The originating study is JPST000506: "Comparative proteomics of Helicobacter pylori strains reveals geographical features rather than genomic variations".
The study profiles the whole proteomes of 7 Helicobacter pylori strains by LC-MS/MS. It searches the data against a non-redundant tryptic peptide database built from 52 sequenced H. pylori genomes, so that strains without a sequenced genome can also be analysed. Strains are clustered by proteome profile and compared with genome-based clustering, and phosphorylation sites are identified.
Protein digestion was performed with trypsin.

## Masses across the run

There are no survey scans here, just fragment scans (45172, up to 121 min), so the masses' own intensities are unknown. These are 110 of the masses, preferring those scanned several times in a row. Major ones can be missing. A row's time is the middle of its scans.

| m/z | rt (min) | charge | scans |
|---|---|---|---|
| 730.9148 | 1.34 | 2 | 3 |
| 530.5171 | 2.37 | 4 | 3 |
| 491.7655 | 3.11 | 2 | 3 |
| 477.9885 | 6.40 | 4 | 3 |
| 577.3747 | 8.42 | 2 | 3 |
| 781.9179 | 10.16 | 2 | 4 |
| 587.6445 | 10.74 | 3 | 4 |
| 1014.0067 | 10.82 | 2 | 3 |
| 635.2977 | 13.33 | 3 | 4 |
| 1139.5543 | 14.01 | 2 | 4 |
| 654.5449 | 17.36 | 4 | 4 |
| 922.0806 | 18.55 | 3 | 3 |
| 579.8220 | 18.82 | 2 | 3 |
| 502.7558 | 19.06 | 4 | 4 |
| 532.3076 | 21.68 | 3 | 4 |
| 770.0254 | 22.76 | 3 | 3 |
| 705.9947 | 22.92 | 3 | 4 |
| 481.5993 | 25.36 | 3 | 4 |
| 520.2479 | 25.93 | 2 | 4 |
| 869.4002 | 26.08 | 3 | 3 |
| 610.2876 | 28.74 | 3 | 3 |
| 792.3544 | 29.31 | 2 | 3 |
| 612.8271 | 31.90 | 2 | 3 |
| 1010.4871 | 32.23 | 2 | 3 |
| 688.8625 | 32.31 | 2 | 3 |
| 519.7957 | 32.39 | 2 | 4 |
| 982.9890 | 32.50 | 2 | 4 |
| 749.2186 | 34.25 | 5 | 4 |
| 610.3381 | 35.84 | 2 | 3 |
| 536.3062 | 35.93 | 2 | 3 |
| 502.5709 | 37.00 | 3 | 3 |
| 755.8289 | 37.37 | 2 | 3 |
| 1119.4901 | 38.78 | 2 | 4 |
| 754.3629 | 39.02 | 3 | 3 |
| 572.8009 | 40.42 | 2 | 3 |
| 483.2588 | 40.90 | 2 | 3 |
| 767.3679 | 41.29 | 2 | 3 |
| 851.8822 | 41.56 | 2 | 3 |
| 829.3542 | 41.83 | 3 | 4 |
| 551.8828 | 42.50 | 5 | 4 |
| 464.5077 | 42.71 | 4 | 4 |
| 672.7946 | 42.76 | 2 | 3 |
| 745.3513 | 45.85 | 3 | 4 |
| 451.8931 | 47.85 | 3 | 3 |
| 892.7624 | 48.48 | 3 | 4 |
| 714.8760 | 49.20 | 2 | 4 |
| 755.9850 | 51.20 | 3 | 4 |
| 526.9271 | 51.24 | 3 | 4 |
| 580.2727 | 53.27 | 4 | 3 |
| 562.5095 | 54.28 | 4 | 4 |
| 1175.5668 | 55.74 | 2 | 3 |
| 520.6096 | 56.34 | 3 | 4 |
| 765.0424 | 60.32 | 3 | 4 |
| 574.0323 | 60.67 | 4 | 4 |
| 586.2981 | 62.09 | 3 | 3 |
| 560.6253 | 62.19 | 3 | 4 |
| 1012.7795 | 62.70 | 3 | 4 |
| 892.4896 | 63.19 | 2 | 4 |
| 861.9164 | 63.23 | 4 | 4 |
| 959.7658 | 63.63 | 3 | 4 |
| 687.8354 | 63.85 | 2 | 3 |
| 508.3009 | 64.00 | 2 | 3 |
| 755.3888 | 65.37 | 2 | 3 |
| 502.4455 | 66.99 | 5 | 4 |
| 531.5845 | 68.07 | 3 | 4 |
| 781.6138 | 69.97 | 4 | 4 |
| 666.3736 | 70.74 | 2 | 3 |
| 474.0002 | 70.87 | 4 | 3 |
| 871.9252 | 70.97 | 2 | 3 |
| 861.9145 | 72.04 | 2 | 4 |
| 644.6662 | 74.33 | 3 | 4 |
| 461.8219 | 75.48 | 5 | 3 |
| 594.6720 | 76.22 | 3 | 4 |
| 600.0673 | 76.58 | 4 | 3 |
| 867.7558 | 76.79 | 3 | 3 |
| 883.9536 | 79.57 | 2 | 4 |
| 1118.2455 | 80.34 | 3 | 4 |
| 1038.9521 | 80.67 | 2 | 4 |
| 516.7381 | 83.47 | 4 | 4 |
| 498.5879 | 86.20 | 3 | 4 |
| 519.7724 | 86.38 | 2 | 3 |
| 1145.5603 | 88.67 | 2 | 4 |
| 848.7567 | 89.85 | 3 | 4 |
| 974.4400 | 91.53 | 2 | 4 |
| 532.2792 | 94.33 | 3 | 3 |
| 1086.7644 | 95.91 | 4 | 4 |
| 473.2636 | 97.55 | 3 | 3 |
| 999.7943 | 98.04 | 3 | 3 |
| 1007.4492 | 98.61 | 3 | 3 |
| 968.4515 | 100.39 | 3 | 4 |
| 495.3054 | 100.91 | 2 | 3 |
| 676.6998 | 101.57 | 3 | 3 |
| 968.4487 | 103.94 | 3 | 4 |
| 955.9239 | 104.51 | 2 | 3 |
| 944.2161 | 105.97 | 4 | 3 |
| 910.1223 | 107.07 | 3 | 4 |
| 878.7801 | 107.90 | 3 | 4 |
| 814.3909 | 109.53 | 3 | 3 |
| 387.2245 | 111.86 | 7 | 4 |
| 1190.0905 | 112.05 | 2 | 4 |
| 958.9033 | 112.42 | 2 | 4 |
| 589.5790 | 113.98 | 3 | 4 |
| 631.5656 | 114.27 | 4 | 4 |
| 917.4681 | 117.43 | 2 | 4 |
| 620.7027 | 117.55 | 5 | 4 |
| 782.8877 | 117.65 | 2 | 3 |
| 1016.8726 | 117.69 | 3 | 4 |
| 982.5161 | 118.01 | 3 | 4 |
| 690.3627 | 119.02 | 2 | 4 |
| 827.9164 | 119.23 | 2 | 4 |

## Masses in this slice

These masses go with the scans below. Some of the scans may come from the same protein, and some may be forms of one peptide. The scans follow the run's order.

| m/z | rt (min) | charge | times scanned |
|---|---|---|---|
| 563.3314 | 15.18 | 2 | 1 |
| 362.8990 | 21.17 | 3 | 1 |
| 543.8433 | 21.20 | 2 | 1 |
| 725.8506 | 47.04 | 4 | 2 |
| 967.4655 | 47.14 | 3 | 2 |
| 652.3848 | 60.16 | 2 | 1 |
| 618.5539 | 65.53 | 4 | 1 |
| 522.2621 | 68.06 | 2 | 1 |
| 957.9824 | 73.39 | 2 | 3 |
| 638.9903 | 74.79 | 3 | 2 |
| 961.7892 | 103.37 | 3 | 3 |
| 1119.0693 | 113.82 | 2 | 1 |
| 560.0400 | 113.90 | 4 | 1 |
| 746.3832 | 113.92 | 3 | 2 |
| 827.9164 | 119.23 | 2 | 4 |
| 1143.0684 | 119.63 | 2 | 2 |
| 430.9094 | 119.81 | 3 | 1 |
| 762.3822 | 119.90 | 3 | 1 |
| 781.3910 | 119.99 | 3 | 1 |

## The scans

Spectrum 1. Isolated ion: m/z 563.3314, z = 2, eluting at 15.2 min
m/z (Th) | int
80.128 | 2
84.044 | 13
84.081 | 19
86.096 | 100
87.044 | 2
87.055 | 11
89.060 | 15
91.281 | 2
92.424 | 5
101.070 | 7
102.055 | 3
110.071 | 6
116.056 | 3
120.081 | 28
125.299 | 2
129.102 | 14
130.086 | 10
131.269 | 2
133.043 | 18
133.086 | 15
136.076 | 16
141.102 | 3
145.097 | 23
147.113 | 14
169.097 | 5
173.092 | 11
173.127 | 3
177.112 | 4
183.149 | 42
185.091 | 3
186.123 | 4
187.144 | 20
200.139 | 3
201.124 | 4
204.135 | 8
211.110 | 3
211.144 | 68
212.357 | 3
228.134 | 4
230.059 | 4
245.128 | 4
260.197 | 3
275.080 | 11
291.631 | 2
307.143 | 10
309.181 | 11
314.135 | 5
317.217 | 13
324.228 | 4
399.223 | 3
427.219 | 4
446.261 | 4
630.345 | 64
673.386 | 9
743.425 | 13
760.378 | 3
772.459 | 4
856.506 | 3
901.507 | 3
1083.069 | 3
Call: TAPLIPSE(cam)IK (70%)
From: DNA-directed RNA polymerase subunit alpha (rpoA, P56001), if the peptide is right
Assigned peaks: 84.081 [K-NH3 immonium] | 86.096 [L/I immonium] | 129.102 [y1-H2O] | 130.086 [y1-NH3] | 145.097 [a2] | 147.113 [y1] | 173.092 [b2] | 260.197 [y2] | 324.228 [internal PLI] | 446.261 [y3] | 630.345 [y5] | 743.425 [y6] | 856.506 [y7]

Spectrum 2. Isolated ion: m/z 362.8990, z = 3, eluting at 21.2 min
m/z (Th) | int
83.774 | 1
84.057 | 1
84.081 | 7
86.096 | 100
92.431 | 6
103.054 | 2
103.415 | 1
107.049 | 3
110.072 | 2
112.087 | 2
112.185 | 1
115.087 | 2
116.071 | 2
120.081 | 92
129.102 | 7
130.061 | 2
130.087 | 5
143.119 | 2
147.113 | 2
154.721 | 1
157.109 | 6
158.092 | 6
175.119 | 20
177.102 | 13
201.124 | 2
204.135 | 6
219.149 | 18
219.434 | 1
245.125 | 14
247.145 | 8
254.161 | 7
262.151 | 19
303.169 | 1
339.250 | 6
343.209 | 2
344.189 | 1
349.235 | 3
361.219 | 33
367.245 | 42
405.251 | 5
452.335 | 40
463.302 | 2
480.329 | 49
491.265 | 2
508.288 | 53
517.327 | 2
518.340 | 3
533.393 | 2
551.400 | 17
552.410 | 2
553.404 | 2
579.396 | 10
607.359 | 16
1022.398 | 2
Call: RPLIVFVSR (99%)
From: 5-formyltetrahydrofolate cyclo-ligase (B0X56_01045, A0ABD6QYP8)
Assigned peaks: 86.096 [L/I immonium] | 112.087 [R-NH3 immonium] | 120.081 [F immonium] | 157.109 [y1-H2O] | 158.092 [y1-NH3] | 175.119 [y1] | 219.149 [internal VF-CO] | 245.125 [y2-NH3] | 247.145 [internal VF] | 254.161 [b2] | 262.151 [y2] | 339.250 [a3] | 343.209 [y3-H2O] | 344.189 [y3-NH3] | 349.235 [b3-H2O] | 361.219 [y3] | 367.245 [b3] | 452.335 [a4] | 463.302 [b4-NH3] | 480.329 [b4] | 491.265 [y4-NH3] | 508.288 [y4] | 551.400 [a5] | 579.396 [b5] | 607.359 [y5]

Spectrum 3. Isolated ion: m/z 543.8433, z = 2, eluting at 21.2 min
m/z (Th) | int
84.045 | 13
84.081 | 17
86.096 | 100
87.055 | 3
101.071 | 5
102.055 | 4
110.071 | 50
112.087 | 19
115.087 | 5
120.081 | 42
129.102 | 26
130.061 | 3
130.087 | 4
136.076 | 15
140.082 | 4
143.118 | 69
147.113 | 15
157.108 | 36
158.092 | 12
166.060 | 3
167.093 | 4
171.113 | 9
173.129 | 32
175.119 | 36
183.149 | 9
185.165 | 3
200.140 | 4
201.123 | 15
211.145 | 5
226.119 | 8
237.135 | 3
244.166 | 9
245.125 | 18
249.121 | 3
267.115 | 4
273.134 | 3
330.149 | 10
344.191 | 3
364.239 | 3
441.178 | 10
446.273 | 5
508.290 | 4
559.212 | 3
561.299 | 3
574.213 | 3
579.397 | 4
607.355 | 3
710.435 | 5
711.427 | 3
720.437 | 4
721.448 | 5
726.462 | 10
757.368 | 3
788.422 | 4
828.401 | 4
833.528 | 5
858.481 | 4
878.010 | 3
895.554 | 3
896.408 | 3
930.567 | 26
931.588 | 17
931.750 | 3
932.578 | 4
The same neutral mass as scan 2, in a different charge state and at about the same time. Recurring here: scan 2's b5, y1, y4 and y5.
Call: RPLIVFVSR (98%)
From: 5-formyltetrahydrofolate cyclo-ligase (B0X56_01045, A0ABD6QYP8)
Assigned peaks: 86.096 [L/I immonium] | 112.087 [R-NH3 immonium] | 120.081 [F immonium] | 157.108 [y1-H2O] | 158.092 [y1-NH3] | 175.119 [y1] | 237.135 [b2-NH3] | 245.125 [y2-NH3] | 344.191 [y3-NH3] | 508.290 [y4] | 579.397 [b5] | 607.355 [y5] | 720.437 [y6] | 726.462 [b6] | 833.528 [y7] | 895.554 [b8-NH3] | 930.567 [y8]
Likely interfering peptide: HYEEHFNLDLASR (3+), giving 446.273 [y4] | 559.212 [b4] | 561.299 [y5] | 788.422 [y7]

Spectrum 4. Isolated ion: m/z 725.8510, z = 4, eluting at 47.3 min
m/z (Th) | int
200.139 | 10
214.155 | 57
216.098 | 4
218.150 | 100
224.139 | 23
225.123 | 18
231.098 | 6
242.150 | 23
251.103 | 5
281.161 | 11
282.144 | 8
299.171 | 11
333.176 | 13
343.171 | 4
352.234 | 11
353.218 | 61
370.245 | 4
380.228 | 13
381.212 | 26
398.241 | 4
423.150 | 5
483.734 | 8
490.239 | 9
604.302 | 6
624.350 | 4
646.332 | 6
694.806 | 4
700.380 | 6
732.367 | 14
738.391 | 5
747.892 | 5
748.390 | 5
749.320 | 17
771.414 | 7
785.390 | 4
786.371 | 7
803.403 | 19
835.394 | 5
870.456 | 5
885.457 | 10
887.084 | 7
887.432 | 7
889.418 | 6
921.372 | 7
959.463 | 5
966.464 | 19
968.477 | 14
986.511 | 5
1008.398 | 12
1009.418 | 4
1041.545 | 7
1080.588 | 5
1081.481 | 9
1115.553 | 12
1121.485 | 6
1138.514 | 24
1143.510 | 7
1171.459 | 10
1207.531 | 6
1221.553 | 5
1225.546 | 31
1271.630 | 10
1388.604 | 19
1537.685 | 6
Call: QLGVFGERPIANTEYSGDYAQRDDAK (99%)
From: DNA-directed RNA polymerase subunit alpha (rpoA, P56001)
Assigned peaks: 200.139 [y2-H2O] | 214.155 [a2] | 216.098 [internal NT] | 218.150 [y2] | 224.139 [b2-H2O] | 225.123 [b2-NH3] | 231.098 [internal TE] | 242.150 [b2] | 251.103 [internal YS] | 281.161 [b3-H2O] | 282.144 [b3-NH3] | 299.171 [b3] | 333.176 [y3] | 343.171 [internal GER] | 370.245 [a4] | 380.228 [b4-H2O] | 381.212 [b4-NH3] | 398.241 [b4] | 423.150 [internal YSGD] | 483.734 [y8++] | 490.239 [internal FGER] | 604.302 [y5] | 694.806 [y12++] | 732.367 [y6] | 747.892 [b14-H2O++] | 748.390 [b14-NH3++] | 785.390 [y7-H2O] | 786.371 [y7-NH3] | 803.403 [y7] | 870.456 [b8-NH3] | 887.084 [y24+++] | 959.463 [b18-NH3++] | 966.464 [y8] | 1080.588 [b10-NH3] | 1081.481 [y9] | 1121.485 [y10-NH3] | 1138.514 [y10] | 1207.531 [y11-H2O] | 1225.546 [y11] | 1388.604 [y12]

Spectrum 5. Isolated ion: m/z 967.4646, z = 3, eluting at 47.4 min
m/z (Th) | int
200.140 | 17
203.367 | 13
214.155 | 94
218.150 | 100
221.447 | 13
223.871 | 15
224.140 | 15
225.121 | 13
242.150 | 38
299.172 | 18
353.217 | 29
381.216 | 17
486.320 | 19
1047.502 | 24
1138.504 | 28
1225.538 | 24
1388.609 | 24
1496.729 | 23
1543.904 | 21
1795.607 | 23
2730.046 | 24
The same neutral mass as scan 4, in a different charge state and at about the same time. The peaks in common include scan 4's b2, b3, y2, y10, y11 and y12.
Call: QLGVFGERPIANTEYSGDYAQRDDAK (60%)
From: DNA-directed RNA polymerase subunit alpha (rpoA, P56001), if the peptide is right
Assigned peaks: 200.140 [y2-H2O] | 214.155 [a2] | 218.150 [y2] | 224.140 [b2-H2O] | 225.121 [b2-NH3] | 242.150 [b2] | 299.172 [b3] | 381.216 [b4-NH3] | 1138.504 [y10] | 1225.538 [y11] | 1388.609 [y12]

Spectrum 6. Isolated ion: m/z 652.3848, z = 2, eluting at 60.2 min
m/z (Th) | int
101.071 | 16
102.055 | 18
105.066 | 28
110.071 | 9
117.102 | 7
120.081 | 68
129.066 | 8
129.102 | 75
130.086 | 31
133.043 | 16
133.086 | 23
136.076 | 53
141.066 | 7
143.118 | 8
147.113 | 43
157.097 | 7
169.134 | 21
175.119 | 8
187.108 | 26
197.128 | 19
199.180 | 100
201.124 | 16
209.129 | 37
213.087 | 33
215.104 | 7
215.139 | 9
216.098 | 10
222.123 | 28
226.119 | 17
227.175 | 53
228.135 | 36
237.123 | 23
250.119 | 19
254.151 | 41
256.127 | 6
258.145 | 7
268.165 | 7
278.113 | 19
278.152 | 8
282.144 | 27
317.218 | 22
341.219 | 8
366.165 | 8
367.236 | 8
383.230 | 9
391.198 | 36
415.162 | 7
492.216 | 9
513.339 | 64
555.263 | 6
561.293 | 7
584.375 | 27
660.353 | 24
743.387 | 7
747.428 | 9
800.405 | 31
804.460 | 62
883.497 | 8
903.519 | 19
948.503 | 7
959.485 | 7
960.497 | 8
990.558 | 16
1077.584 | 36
Call: LLSSVGYAPVGLK (99%)
From: DNA-directed RNA polymerase subunit alpha (rpoA, P56001)
Assigned peaks: 129.102 [y1-H2O] | 130.086 [y1-NH3] | 136.076 [Y immonium] | 147.113 [y1] | 199.180 [a2] | 227.175 [b2] | 254.151 [internal PVG] | 268.165 [internal APV] | 317.218 [y3] | 367.236 [internal PVGL] | 383.230 [b4-H2O] | 391.198 [internal VGYA] | 513.339 [y5] | 584.375 [y6] | 747.428 [y7] | 804.460 [y8] | 903.519 [y9] | 990.558 [y10] | 1077.584 [y11]

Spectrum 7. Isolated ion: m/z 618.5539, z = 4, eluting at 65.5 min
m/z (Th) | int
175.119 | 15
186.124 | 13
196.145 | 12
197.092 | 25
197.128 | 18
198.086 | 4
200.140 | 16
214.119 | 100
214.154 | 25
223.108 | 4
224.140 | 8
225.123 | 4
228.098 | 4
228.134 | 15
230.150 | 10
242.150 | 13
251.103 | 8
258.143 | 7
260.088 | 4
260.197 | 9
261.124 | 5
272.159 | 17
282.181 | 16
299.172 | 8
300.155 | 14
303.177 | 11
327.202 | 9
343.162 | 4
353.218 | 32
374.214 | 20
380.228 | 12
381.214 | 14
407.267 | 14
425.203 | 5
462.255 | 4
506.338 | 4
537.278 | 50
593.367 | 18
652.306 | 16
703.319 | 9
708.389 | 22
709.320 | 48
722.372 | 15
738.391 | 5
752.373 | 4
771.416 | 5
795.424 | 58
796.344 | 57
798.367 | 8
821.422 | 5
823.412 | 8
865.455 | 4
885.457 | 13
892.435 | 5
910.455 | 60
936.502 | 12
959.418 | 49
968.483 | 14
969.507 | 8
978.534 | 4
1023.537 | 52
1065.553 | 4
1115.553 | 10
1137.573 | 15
Relative to scan 4, this peptide measures about 429.19 Da lighter. Recurring here: that scan's b2 and b3. Moved by the same mass: scan 4's y5 to 175.119 (y1 here), y6 to 303.177 (y2 here), y7 to 374.214 (y3 here), y8 to 537.278 (y4 here), y9 to 652.306 (y5 here).
Call: QLGVFGERPIANTEYSGDYAQR (90%)
From: DNA-directed RNA polymerase subunit alpha (rpoA, P56001)
Assigned peaks: 175.119 [y1] | 214.154 [a2] | 224.140 [b2-H2O] | 225.123 [b2-NH3] | 242.150 [b2] | 260.088 [internal SGD] | 282.181 [internal PIA] | 299.172 [b3] | 303.177 [y2] | 374.214 [y3] | 380.228 [b4-H2O] | 381.214 [b4-NH3] | 537.278 [y4] | 652.306 [y5] | 709.320 [y6] | 910.455 [b17++] | 959.418 [y8]

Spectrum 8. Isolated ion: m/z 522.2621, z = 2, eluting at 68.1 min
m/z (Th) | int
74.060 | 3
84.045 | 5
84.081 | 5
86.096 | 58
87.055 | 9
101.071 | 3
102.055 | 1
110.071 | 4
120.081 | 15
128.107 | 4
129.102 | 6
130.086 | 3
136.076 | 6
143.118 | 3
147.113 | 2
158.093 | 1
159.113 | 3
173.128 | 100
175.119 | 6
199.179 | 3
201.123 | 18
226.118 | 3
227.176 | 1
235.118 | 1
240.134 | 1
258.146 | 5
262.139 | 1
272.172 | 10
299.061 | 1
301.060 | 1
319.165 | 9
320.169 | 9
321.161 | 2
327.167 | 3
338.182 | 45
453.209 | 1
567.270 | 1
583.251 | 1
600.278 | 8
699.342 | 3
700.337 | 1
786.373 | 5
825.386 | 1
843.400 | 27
Call: SLGSVFDYR (99%)
From: 5-formyltetrahydrofolate cyclo-ligase (B0X56_01045, A0ABD6QYP8)
Assigned peaks: 86.096 [L/I immonium] | 120.081 [F immonium] | 136.076 [Y immonium] | 158.093 [y1-NH3] | 173.128 [a2] | 175.119 [y1] | 201.123 [b2] | 240.134 [b3-H2O] | 258.146 [b3] | 320.169 [y2-H2O] | 327.167 [b4-H2O] | 338.182 [y2] | 453.209 [y3] | 583.251 [y4-NH3] | 600.278 [y4] | 699.342 [y5] | 786.373 [y6] | 825.386 [y7-H2O] | 843.400 [y7]

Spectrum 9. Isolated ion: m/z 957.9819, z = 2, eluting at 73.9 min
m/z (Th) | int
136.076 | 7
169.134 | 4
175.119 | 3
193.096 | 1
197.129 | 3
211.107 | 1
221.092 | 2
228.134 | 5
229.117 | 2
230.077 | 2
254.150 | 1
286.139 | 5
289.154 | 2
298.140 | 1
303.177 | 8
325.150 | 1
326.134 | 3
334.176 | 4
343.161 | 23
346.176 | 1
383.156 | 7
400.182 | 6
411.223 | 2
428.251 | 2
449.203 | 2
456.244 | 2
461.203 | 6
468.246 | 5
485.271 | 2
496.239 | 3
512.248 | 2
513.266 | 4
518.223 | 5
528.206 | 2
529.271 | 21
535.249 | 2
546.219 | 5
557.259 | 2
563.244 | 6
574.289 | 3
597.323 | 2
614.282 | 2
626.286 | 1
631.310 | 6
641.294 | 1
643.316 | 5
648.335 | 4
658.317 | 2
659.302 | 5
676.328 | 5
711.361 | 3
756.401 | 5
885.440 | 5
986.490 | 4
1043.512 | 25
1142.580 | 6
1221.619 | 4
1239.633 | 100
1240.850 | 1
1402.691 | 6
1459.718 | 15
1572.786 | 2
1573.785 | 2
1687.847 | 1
Call: LNDLGYPVGTELNPEQR (99%)
From: a variant or close relative of DNA-directed RNA polymerase subunit alpha (rpoA, P56001)
Assigned peaks: 136.076 [Y immonium] | 169.134 [internal PV-CO] | 175.119 [y1] | 193.096 [internal GY-CO] | 197.129 [internal PV] | 211.107 [b2-NH3] | 221.092 [internal GY] | 228.134 [b2] | 229.117 [internal DL] | 230.077 [internal ND] | 254.150 [internal PVG] | 286.139 [internal DLG] | 303.177 [y2] | 325.150 [b3-H2O] | 326.134 [b3-NH3] | 334.176 [internal LGY] | 343.161 [b3] | 400.182 [internal NDLG] | 428.251 [a4] | 449.203 [internal DLGY] | 456.244 [b4] | 485.271 [a5] | 496.239 [b5-NH3] | 512.248 [y4-NH3] | 513.266 [b5] | 529.271 [y4] | 597.323 [internal PVGTEL] | 626.286 [y5-NH3] | 643.316 [y5] | 648.335 [a6] | 658.317 [b6-H2O] | 659.302 [b6-NH3] | 676.328 [b6] | 756.401 [y6] | 885.440 [y7] | 986.490 [y8] | 1043.512 [y9] | 1142.580 [y10] | 1221.619 [y11-H2O] | 1239.633 [y11] | 1402.691 [y12] | 1459.718 [y13]

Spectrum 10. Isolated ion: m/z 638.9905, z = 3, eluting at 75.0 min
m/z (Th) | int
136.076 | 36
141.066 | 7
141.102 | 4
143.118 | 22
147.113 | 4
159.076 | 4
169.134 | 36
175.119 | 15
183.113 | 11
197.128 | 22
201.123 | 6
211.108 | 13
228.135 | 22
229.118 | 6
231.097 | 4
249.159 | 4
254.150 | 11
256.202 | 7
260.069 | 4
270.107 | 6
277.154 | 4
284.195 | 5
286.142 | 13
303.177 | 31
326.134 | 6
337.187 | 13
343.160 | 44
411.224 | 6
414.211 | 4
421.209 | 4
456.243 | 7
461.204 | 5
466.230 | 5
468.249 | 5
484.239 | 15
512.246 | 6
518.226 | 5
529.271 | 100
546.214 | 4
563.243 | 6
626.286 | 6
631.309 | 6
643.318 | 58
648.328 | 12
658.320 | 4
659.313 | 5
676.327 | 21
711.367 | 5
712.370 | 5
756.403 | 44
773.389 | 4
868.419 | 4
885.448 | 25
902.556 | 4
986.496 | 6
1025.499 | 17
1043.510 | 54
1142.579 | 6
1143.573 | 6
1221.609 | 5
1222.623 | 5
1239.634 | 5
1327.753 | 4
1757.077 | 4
Same neutral mass as scan 9, in a different charge state. Shared peaks include that scan's y4, y5, y6, y7, y8, y9, y10 and y11.
Call: LNDLGYPVGTELNPEQR (99%)
From: a variant or close relative of DNA-directed RNA polymerase subunit alpha (rpoA, P56001)
Assigned peaks: 136.076 [Y immonium] | 141.066 [internal GT-H2O] | 159.076 [internal GT] | 169.134 [internal PV-CO] | 175.119 [y1] | 197.128 [internal PV] | 201.123 [internal DL-CO] | 211.108 [b2-NH3] | 228.135 [b2] | 229.118 [internal DL] | 231.097 [internal TE] | 254.150 [internal PVG] | 303.177 [y2] | 326.134 [b3-NH3] | 343.160 [b3] | 414.211 [y3-H2O] | 456.243 [b4] | 484.239 [internal PVGTE] | 512.246 [y4-NH3] | 529.271 [y4] | 626.286 [y5-NH3] | 643.318 [y5] | 658.320 [b6-H2O] | 659.313 [b6-NH3] | 676.327 [b6] | 756.403 [y6] | 773.389 [b7] | 868.419 [y7-NH3] | 885.448 [y7] | 986.496 [y8] | 1025.499 [y9-H2O] | 1043.510 [y9] | 1142.579 [y10] | 1143.573 [y10 isotope] | 1221.609 [y11-H2O] | 1222.623 [y11-NH3] | 1239.634 [y11]

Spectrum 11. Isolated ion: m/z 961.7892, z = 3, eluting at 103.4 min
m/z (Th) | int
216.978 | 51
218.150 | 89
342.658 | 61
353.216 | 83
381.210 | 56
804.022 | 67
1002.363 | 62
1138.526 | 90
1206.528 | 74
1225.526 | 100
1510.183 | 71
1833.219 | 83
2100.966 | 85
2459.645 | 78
Against scan 4, the neutral mass is about 17.03 Da lighter. The peaks in common include scan 4's y2, y10 and y11. Shifted by that mass: scan 4's b4 to 381.210.
Call: (pyro)-QLGVFGERPIANTEYSGDYAQRDDAK (60%)
From: DNA-directed RNA polymerase subunit alpha (rpoA, P56001), if the peptide is right
Assigned peaks: 218.150 [y2] | 353.216 [a4] | 381.210 [b4] | 1138.526 [y10] | 1225.526 [y11]

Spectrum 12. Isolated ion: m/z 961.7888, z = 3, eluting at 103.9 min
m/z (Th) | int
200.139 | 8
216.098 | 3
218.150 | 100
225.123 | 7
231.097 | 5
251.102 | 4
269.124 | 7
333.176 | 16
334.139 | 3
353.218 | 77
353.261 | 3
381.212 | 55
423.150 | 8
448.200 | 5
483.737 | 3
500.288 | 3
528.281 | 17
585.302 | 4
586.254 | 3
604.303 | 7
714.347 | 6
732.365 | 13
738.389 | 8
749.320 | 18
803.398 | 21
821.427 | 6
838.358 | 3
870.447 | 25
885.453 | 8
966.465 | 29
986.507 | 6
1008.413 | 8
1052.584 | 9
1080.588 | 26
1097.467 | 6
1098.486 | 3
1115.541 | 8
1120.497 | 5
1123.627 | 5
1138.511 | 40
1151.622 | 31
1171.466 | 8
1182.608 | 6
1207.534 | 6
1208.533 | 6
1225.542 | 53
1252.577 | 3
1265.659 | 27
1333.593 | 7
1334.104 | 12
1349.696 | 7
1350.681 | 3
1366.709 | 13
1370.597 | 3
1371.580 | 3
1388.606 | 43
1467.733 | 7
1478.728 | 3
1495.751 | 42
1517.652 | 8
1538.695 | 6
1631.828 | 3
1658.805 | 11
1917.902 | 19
Compared with scan 4, this peptide measures about 17.03 Da lighter. The peaks in common include scan 4's y5, y6, y7, y8, y8++, y10, y11 and y12. Shifted by that mass: that scan's b2 to 225.123, b4 to 381.212.
Call: (pyro)-QLGVFGERPIANTEYSGDYAQRDDAK (99%)
From: DNA-directed RNA polymerase subunit alpha (rpoA, P56001)
Assigned peaks: 200.139 [y2-H2O] | 216.098 [internal NT] | 218.150 [y2] | 225.123 [b2] | 231.097 [internal TE] | 251.102 [internal YS] | 333.176 [y3] | 334.139 [internal FGE] | 353.218 [a4] | 381.212 [b4] | 423.150 [internal YSGD] | 448.200 [y4] | 483.737 [y8++] | 500.288 [a5] | 528.281 [b5] | 585.302 [b6] | 604.303 [y5] | 714.347 [b7] | 732.365 [y6] | 803.398 [y7] | 870.447 [b8] | 966.465 [y8] | 1052.584 [a10] | 1080.588 [b10] | 1120.497 [y10-H2O] | 1123.627 [a11] | 1138.511 [y10] | 1151.622 [b11] | 1207.534 [y11-H2O] | 1208.533 [y11-H2O isotope] | 1225.542 [y11] | 1265.659 [b12] | 1349.696 [b13-NH3] | 1366.709 [b13] | 1370.597 [y12-H2O] | 1371.580 [y12-NH3] | 1388.606 [y12] | 1478.728 [b14-NH3] | 1495.751 [b14] | 1517.652 [y13] | 1658.805 [b15] | 1917.902 [b18]

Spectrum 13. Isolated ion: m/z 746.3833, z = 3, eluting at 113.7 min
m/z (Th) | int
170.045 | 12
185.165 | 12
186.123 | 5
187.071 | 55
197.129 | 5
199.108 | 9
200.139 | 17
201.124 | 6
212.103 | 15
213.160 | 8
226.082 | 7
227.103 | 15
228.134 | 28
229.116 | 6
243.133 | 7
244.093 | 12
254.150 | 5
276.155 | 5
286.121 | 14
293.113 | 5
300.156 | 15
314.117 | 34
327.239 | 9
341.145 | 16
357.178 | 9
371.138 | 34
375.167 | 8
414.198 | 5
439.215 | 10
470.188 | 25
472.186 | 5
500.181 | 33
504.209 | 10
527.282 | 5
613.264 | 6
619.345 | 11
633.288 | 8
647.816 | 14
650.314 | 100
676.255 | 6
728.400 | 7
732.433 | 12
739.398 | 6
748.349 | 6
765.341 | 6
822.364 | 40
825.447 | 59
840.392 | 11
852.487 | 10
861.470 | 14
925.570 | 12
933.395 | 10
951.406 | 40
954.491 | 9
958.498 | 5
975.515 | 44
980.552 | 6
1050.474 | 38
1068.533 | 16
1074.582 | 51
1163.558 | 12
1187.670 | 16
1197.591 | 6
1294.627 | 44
Call: KVVYEIENVLVEGDPNYEK (99%)
From: DNA-directed RNA polymerase subunit alpha (rpoA, P56001)
Assigned peaks: 185.165 [internal VL-CO] | 187.071 [internal EG] | 212.103 [internal PN] | 213.160 [internal VL] | 226.082 [internal EN-H2O] | 243.133 [internal EI] | 244.093 [internal EN] | 276.155 [y2] | 293.113 [internal YE] | 327.239 [b3] | 357.178 [internal IEN] | 375.167 [internal PNY] | 439.215 [y3] | 504.209 [internal PNYE] | 619.345 [b5] | 633.288 [y5-NH3] | 650.314 [y5] | 732.433 [b6] | 765.341 [y6] | 822.364 [y7] | 861.470 [b7] | 933.395 [y8-H2O] | 951.406 [y8] | 975.515 [b8] | 1050.474 [y9] | 1074.582 [b9] | 1163.558 [y10] | 1187.670 [b10]

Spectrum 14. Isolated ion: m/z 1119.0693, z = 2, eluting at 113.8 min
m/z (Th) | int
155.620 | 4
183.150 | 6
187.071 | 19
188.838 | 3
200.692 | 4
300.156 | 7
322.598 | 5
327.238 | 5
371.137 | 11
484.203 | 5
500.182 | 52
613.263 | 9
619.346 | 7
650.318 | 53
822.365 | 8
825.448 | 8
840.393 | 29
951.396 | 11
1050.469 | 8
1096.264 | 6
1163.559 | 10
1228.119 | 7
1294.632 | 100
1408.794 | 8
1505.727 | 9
The same neutral mass as scan 13, in a different charge state and at about the same time. Recurring here: that scan's b3, b5, y5, y7, y8, y9 and y10.
Call: KVVYEIENVLVEGDPNYEK (90%)
From: DNA-directed RNA polymerase subunit alpha (rpoA, P56001)
Assigned peaks: 327.238 [b3] | 619.346 [b5] | 650.318 [y5] | 822.365 [y7] | 951.396 [y8] | 1050.469 [y9] | 1163.559 [y10] | 1505.727 [y13]

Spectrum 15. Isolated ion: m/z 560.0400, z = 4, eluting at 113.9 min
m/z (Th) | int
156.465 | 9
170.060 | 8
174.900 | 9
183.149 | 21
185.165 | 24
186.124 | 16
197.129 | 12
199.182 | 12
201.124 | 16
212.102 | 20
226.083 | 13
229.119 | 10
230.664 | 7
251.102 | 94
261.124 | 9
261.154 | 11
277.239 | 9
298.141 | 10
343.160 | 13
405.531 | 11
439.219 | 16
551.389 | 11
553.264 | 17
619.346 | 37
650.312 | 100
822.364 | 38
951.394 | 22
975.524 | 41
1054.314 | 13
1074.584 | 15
The same neutral mass as scan 13, in a different charge state and at about the same time. The peaks in common include scan 13's b5, b8, b9, y3, y5, y7 and y8.
Call: KVVYEIENVLVEGDPNYEK (90%)
From: DNA-directed RNA polymerase subunit alpha (rpoA, P56001)
Assigned peaks: 201.124 [internal VE-CO] | 212.102 [internal PN] | 229.119 [internal VE] | 343.160 [internal ENV] | 439.219 [y3] | 553.264 [y4] | 619.346 [b5] | 650.312 [y5] | 822.364 [y7] | 951.394 [y8] | 975.524 [b8] | 1074.584 [b9]

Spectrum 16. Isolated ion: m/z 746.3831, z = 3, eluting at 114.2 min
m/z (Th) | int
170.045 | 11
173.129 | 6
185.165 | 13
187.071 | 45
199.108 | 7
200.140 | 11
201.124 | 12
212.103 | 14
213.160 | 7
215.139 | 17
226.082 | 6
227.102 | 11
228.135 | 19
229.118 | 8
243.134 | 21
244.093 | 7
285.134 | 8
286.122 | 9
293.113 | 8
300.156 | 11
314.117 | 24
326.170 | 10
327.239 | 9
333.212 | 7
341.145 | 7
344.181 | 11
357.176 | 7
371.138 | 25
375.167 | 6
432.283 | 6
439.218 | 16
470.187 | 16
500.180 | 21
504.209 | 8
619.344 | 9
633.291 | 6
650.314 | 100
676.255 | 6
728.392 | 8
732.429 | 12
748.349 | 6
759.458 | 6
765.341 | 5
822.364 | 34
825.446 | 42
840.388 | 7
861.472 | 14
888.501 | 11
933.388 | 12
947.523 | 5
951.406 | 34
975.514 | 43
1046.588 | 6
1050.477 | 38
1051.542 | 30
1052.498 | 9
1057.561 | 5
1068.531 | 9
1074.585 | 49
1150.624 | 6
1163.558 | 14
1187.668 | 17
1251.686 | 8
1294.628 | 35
Same precursor as scan 13. Shared peaks include scan 13's b10, y3, y5, y6, y7, y8, y9 and y10.
Call: KVVYEIENVLVEGDPNYEK (99%)
From: DNA-directed RNA polymerase subunit alpha (rpoA, P56001)
Assigned peaks: 185.165 [internal VL-CO] | 187.071 [internal EG] | 201.124 [internal VE-CO] | 212.103 [internal PN] | 213.160 [internal VL] | 215.139 [internal EI-CO] | 226.082 [internal EN-H2O] | 229.118 [internal VE] | 243.134 [internal EI] | 244.093 [internal EN] | 293.113 [internal YE] | 327.239 [b3] | 357.176 [internal IEN] | 375.167 [internal PNY] | 439.218 [y3] | 504.209 [internal PNYE] | 619.344 [b5] | 633.291 [y5-NH3] | 650.314 [y5] | 728.392 [b13-NH3++] | 732.429 [b6] | 765.341 [y6] | 822.364 [y7] | 861.472 [b7] | 933.388 [y8-H2O] | 947.523 [a8] | 951.406 [y8] | 975.514 [b8] | 1046.588 [a9] | 1050.477 [y9] | 1057.561 [b9-NH3] | 1074.585 [b9] | 1163.558 [y10] | 1187.668 [b10]

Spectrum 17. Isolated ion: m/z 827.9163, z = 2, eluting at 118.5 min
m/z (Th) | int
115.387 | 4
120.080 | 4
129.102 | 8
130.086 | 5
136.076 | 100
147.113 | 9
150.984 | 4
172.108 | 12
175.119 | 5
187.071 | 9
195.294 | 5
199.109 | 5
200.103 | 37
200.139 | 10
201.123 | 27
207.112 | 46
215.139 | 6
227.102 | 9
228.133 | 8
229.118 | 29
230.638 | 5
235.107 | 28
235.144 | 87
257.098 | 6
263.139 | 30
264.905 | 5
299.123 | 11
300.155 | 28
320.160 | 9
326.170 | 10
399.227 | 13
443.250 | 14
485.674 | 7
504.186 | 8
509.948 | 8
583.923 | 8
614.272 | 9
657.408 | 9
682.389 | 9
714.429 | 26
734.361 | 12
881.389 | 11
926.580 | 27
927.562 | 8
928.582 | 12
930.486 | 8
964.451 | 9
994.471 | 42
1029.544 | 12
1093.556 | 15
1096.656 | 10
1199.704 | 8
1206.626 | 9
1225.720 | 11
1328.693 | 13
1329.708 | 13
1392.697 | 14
Call: YVGELVLM(ox)SEEELK (99%)
From: DNA-directed RNA polymerase subunit alpha (rpoA, P56001)
Assigned peaks: 129.102 [y1-H2O] | 130.086 [y1-NH3] | 136.076 [Y immonium] | 147.113 [y1] | 235.144 [a2] | 263.139 [b2] | 300.155 [internal GEL] | 320.160 [b3] | 399.227 [internal VGEL] | 734.361 [y6] | 881.389 [y7] | 994.471 [y8] | 1029.544 [y9-CH4SO] | 1093.556 [y9] | 1206.626 [y10] | 1328.693 [y12-CH4SO] | 1392.697 [y12]

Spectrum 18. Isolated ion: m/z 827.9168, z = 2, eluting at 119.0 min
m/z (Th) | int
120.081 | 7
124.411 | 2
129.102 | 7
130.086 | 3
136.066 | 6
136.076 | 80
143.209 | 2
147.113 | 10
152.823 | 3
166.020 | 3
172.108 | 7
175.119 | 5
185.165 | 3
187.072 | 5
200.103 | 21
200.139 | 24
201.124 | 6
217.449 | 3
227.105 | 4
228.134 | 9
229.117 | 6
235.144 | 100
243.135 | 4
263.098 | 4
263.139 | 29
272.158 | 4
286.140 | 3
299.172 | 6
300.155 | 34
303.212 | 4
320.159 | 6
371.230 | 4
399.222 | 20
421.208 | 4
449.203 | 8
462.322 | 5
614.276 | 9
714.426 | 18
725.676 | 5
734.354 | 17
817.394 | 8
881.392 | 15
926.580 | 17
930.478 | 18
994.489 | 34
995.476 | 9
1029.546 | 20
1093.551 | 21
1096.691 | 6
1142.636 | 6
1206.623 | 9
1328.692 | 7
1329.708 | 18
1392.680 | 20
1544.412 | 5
Same precursor as scan 17. The peaks in common include scan 17's b3, y1, y6, y7, y8, y9, y10 and y12.
Call: YVGELVLM(ox)SEEELK (99%)
From: DNA-directed RNA polymerase subunit alpha (rpoA, P56001)
Assigned peaks: 129.102 [y1-H2O] | 130.086 [y1-NH3] | 136.076 [Y immonium] | 147.113 [y1] | 187.072 [internal GE] | 235.144 [a2] | 243.135 [internal EL] | 263.139 [b2] | 286.140 [internal VGE] | 300.155 [internal GEL] | 320.159 [b3] | 371.230 [y3-H2O] | 399.222 [internal VGEL] | 421.208 [a4] | 449.203 [b4] | 734.354 [y6] | 817.394 [y7-CH4SO] | 881.392 [y7] | 930.478 [y8-CH4SO] | 994.489 [y8] | 1029.546 [y9-CH4SO] | 1093.551 [y9] | 1142.636 [y10-CH4SO] | 1206.623 [y10] | 1328.692 [y12-CH4SO] | 1392.680 [y12]

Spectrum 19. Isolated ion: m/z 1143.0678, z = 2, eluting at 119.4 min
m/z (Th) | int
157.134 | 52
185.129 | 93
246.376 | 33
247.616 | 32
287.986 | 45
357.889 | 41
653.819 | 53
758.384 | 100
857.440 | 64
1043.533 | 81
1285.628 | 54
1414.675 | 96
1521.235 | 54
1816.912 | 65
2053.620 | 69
Call: ALVGQDSSLENQSVVVDYSFK (90%)
From: DNA-directed RNA polymerase subunit alpha (rpoA, P56001)
Assigned peaks: 157.134 [a2] | 185.129 [b2] | 758.384 [y6] | 857.440 [y7] | 1043.533 [y9] | 1285.628 [y11] | 1414.675 [y12]

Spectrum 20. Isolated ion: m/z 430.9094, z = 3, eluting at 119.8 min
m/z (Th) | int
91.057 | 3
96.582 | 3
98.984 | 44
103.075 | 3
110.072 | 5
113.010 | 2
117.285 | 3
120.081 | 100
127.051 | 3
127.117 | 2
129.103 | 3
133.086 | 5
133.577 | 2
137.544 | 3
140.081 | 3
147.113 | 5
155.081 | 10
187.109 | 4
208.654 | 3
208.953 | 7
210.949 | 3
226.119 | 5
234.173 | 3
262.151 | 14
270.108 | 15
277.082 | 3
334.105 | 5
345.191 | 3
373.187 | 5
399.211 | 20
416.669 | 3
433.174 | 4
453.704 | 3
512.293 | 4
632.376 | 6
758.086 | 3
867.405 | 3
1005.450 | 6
Call: M(ox)EGVLIPAGFIK (90%)
From: Neuraminyllactose-binding hemagglutinin (hpaA, Q48261)
Assigned peaks: 120.081 [F immonium] | 129.103 [y1-H2O] | 147.113 [y1] | 226.119 [internal PAG] | 270.108 [b3-CH4SO] | 277.082 [b2] | 334.105 [b3] | 373.187 [internal PAGF] | 433.174 [b4] | 632.376 [y6]

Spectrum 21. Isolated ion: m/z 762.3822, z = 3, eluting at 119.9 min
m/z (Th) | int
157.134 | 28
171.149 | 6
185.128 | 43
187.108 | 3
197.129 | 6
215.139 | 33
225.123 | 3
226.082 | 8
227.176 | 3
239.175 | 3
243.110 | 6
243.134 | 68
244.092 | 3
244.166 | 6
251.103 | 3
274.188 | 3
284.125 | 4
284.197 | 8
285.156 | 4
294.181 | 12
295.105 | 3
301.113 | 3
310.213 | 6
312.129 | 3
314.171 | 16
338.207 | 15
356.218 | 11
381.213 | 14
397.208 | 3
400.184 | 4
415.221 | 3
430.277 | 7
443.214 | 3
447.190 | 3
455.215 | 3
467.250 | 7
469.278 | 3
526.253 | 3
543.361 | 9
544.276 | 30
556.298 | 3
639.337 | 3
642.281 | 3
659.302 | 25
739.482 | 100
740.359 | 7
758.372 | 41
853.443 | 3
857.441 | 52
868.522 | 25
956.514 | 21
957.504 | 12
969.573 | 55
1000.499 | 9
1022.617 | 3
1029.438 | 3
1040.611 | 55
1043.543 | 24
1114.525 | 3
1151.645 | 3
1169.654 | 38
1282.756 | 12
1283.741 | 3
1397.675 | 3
Same neutral mass as scan 19, in a different charge state. The peaks in common include that scan's b2, y7 and y9.
Call: ALVGQDSSLENQSVVVDYSFK (99%)
From: DNA-directed RNA polymerase subunit alpha (rpoA, P56001)
Assigned peaks: 157.134 [a2] | 185.128 [b2] | 284.197 [b3] | 285.156 [internal VGQ] | 294.181 [y2] | 301.113 [internal GQD] | 314.171 [internal VVD] | 381.213 [y3] | 400.184 [internal VGQD] | 469.278 [b5] | 544.276 [y4] | 642.281 [y5-NH3] | 659.302 [y5] | 740.359 [b8-H2O] | 758.372 [b8] | 853.443 [b9-H2O] | 857.441 [y7] | 956.514 [y8] | 1000.499 [b10] | 1043.543 [y9] | 1114.525 [b11] | 1397.675 [y12-NH3]
Likely interfering peptide: ELLEATEPVLGVVR (2+), giving 243.134 [b2] | 274.188 [y2] | 356.218 [b3] | 430.277 [y4] | 543.361 [y5] | 556.298 [b5] | 739.482 [y7] | 868.522 [y8] | 969.573 [y9] | 1040.611 [y10] | 1169.654 [y11]

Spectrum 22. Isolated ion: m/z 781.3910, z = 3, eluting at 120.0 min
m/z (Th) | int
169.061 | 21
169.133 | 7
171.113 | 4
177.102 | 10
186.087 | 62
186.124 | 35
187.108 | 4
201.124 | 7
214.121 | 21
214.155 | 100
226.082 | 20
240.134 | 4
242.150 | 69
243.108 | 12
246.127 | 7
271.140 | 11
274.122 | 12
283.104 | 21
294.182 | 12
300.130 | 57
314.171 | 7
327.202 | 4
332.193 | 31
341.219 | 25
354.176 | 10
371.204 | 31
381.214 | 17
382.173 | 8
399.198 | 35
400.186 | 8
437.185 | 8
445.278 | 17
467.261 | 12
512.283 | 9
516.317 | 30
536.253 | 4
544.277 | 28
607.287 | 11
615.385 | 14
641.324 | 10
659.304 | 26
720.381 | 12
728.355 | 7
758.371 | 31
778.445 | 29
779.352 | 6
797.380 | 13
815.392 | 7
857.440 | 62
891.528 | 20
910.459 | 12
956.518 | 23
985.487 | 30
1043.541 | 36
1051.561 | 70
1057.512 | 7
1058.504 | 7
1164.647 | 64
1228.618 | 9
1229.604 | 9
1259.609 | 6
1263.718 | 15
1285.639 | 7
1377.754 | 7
Against scan 21, the neutral mass is about 57.03 Da heavier. The peaks in common include that scan's y2, y3, y4, y5, y7, y8 and y9. Moved by the same mass: scan 21's b2 to 242.150, b3 to 341.219, b8 to 815.392, b10 to 1057.512.
Call: (cam)-ALVGQDSSLENQSVVVDYSFK (70%)
From: DNA-directed RNA polymerase subunit alpha (rpoA, P56001), if the peptide is right
Assigned peaks: 214.155 [a2] | 242.150 [b2] | 294.182 [y2] | 314.171 [internal VVD] | 341.219 [b3] | 381.214 [y3] | 544.277 [y4] | 641.324 [b6] | 659.304 [y5] | 728.355 [b7] | 758.371 [y6] | 797.380 [b8-H2O] | 815.392 [b8] | 857.440 [y7] | 910.459 [b9-H2O] | 956.518 [y8] | 1043.541 [y9] | 1057.512 [b10] | 1285.639 [y11]

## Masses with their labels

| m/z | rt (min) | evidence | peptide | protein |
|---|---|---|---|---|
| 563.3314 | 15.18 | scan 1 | TAPLIPSE(cam)IK (uncertain) | rpoA, if the peptide is right |
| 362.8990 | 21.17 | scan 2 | RPLIVFVSR | 5-formyltetrahydrofolate cyclo-ligase (A0ABD6QYP8) |
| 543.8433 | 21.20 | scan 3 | RPLIVFVSR | 5-formyltetrahydrofolate cyclo-ligase (A0ABD6QYP8) |
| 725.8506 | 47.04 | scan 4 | QLGVFGERPIANTEYSGDYAQRDDAK | rpoA |
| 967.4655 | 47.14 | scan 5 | QLGVFGERPIANTEYSGDYAQRDDAK (uncertain) | rpoA, if the peptide is right |
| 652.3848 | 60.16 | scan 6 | LLSSVGYAPVGLK | rpoA |
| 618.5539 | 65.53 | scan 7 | QLGVFGERPIANTEYSGDYAQR | rpoA |
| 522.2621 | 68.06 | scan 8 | SLGSVFDYR | 5-formyltetrahydrofolate cyclo-ligase (A0ABD6QYP8) |
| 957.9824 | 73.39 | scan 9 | LNDLGYPVGTELNPEQR | a variant or close relative of rpoA |
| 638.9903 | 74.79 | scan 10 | LNDLGYPVGTELNPEQR | a variant or close relative of rpoA |
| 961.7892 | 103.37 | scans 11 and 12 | (pyro)-QLGVFGERPIANTEYSGDYAQRDDAK | rpoA |
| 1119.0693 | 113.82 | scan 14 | KVVYEIENVLVEGDPNYEK | rpoA |
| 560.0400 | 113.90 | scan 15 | KVVYEIENVLVEGDPNYEK | rpoA |
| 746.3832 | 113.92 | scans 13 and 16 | KVVYEIENVLVEGDPNYEK | rpoA |
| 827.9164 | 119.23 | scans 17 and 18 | YVGELVLM(ox)SEEELK | rpoA |
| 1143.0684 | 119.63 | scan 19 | ALVGQDSSLENQSVVVDYSFK | rpoA |
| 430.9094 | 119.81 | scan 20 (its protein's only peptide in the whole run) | M(ox)EGVLIPAGFIK | hpaA (rests on one peptide) |
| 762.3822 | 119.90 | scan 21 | ALVGQDSSLENQSVVVDYSFK | rpoA |
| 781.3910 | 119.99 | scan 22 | (cam)-ALVGQDSSLENQSVVVDYSFK (uncertain) | rpoA, if the peptide is right |

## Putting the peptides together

- Scans 2, 3 and 8: 2 peptides of 5-formyltetrahydrofolate cyclo-ligase (B0X56_01045, A0ABD6QYP8). These scans cover residues 149-157 and 203-211 of its 224 residues.
- Scans 4, 6, 7, 9, 10, 12, 13, 14, 15, 16, 17, 18, 19 and 21: 7 peptides of DNA-directed RNA polymerase subunit alpha (rpoA, P56001) or of its close relatives. Scans 1, 5, 11 and 22 may belong here too.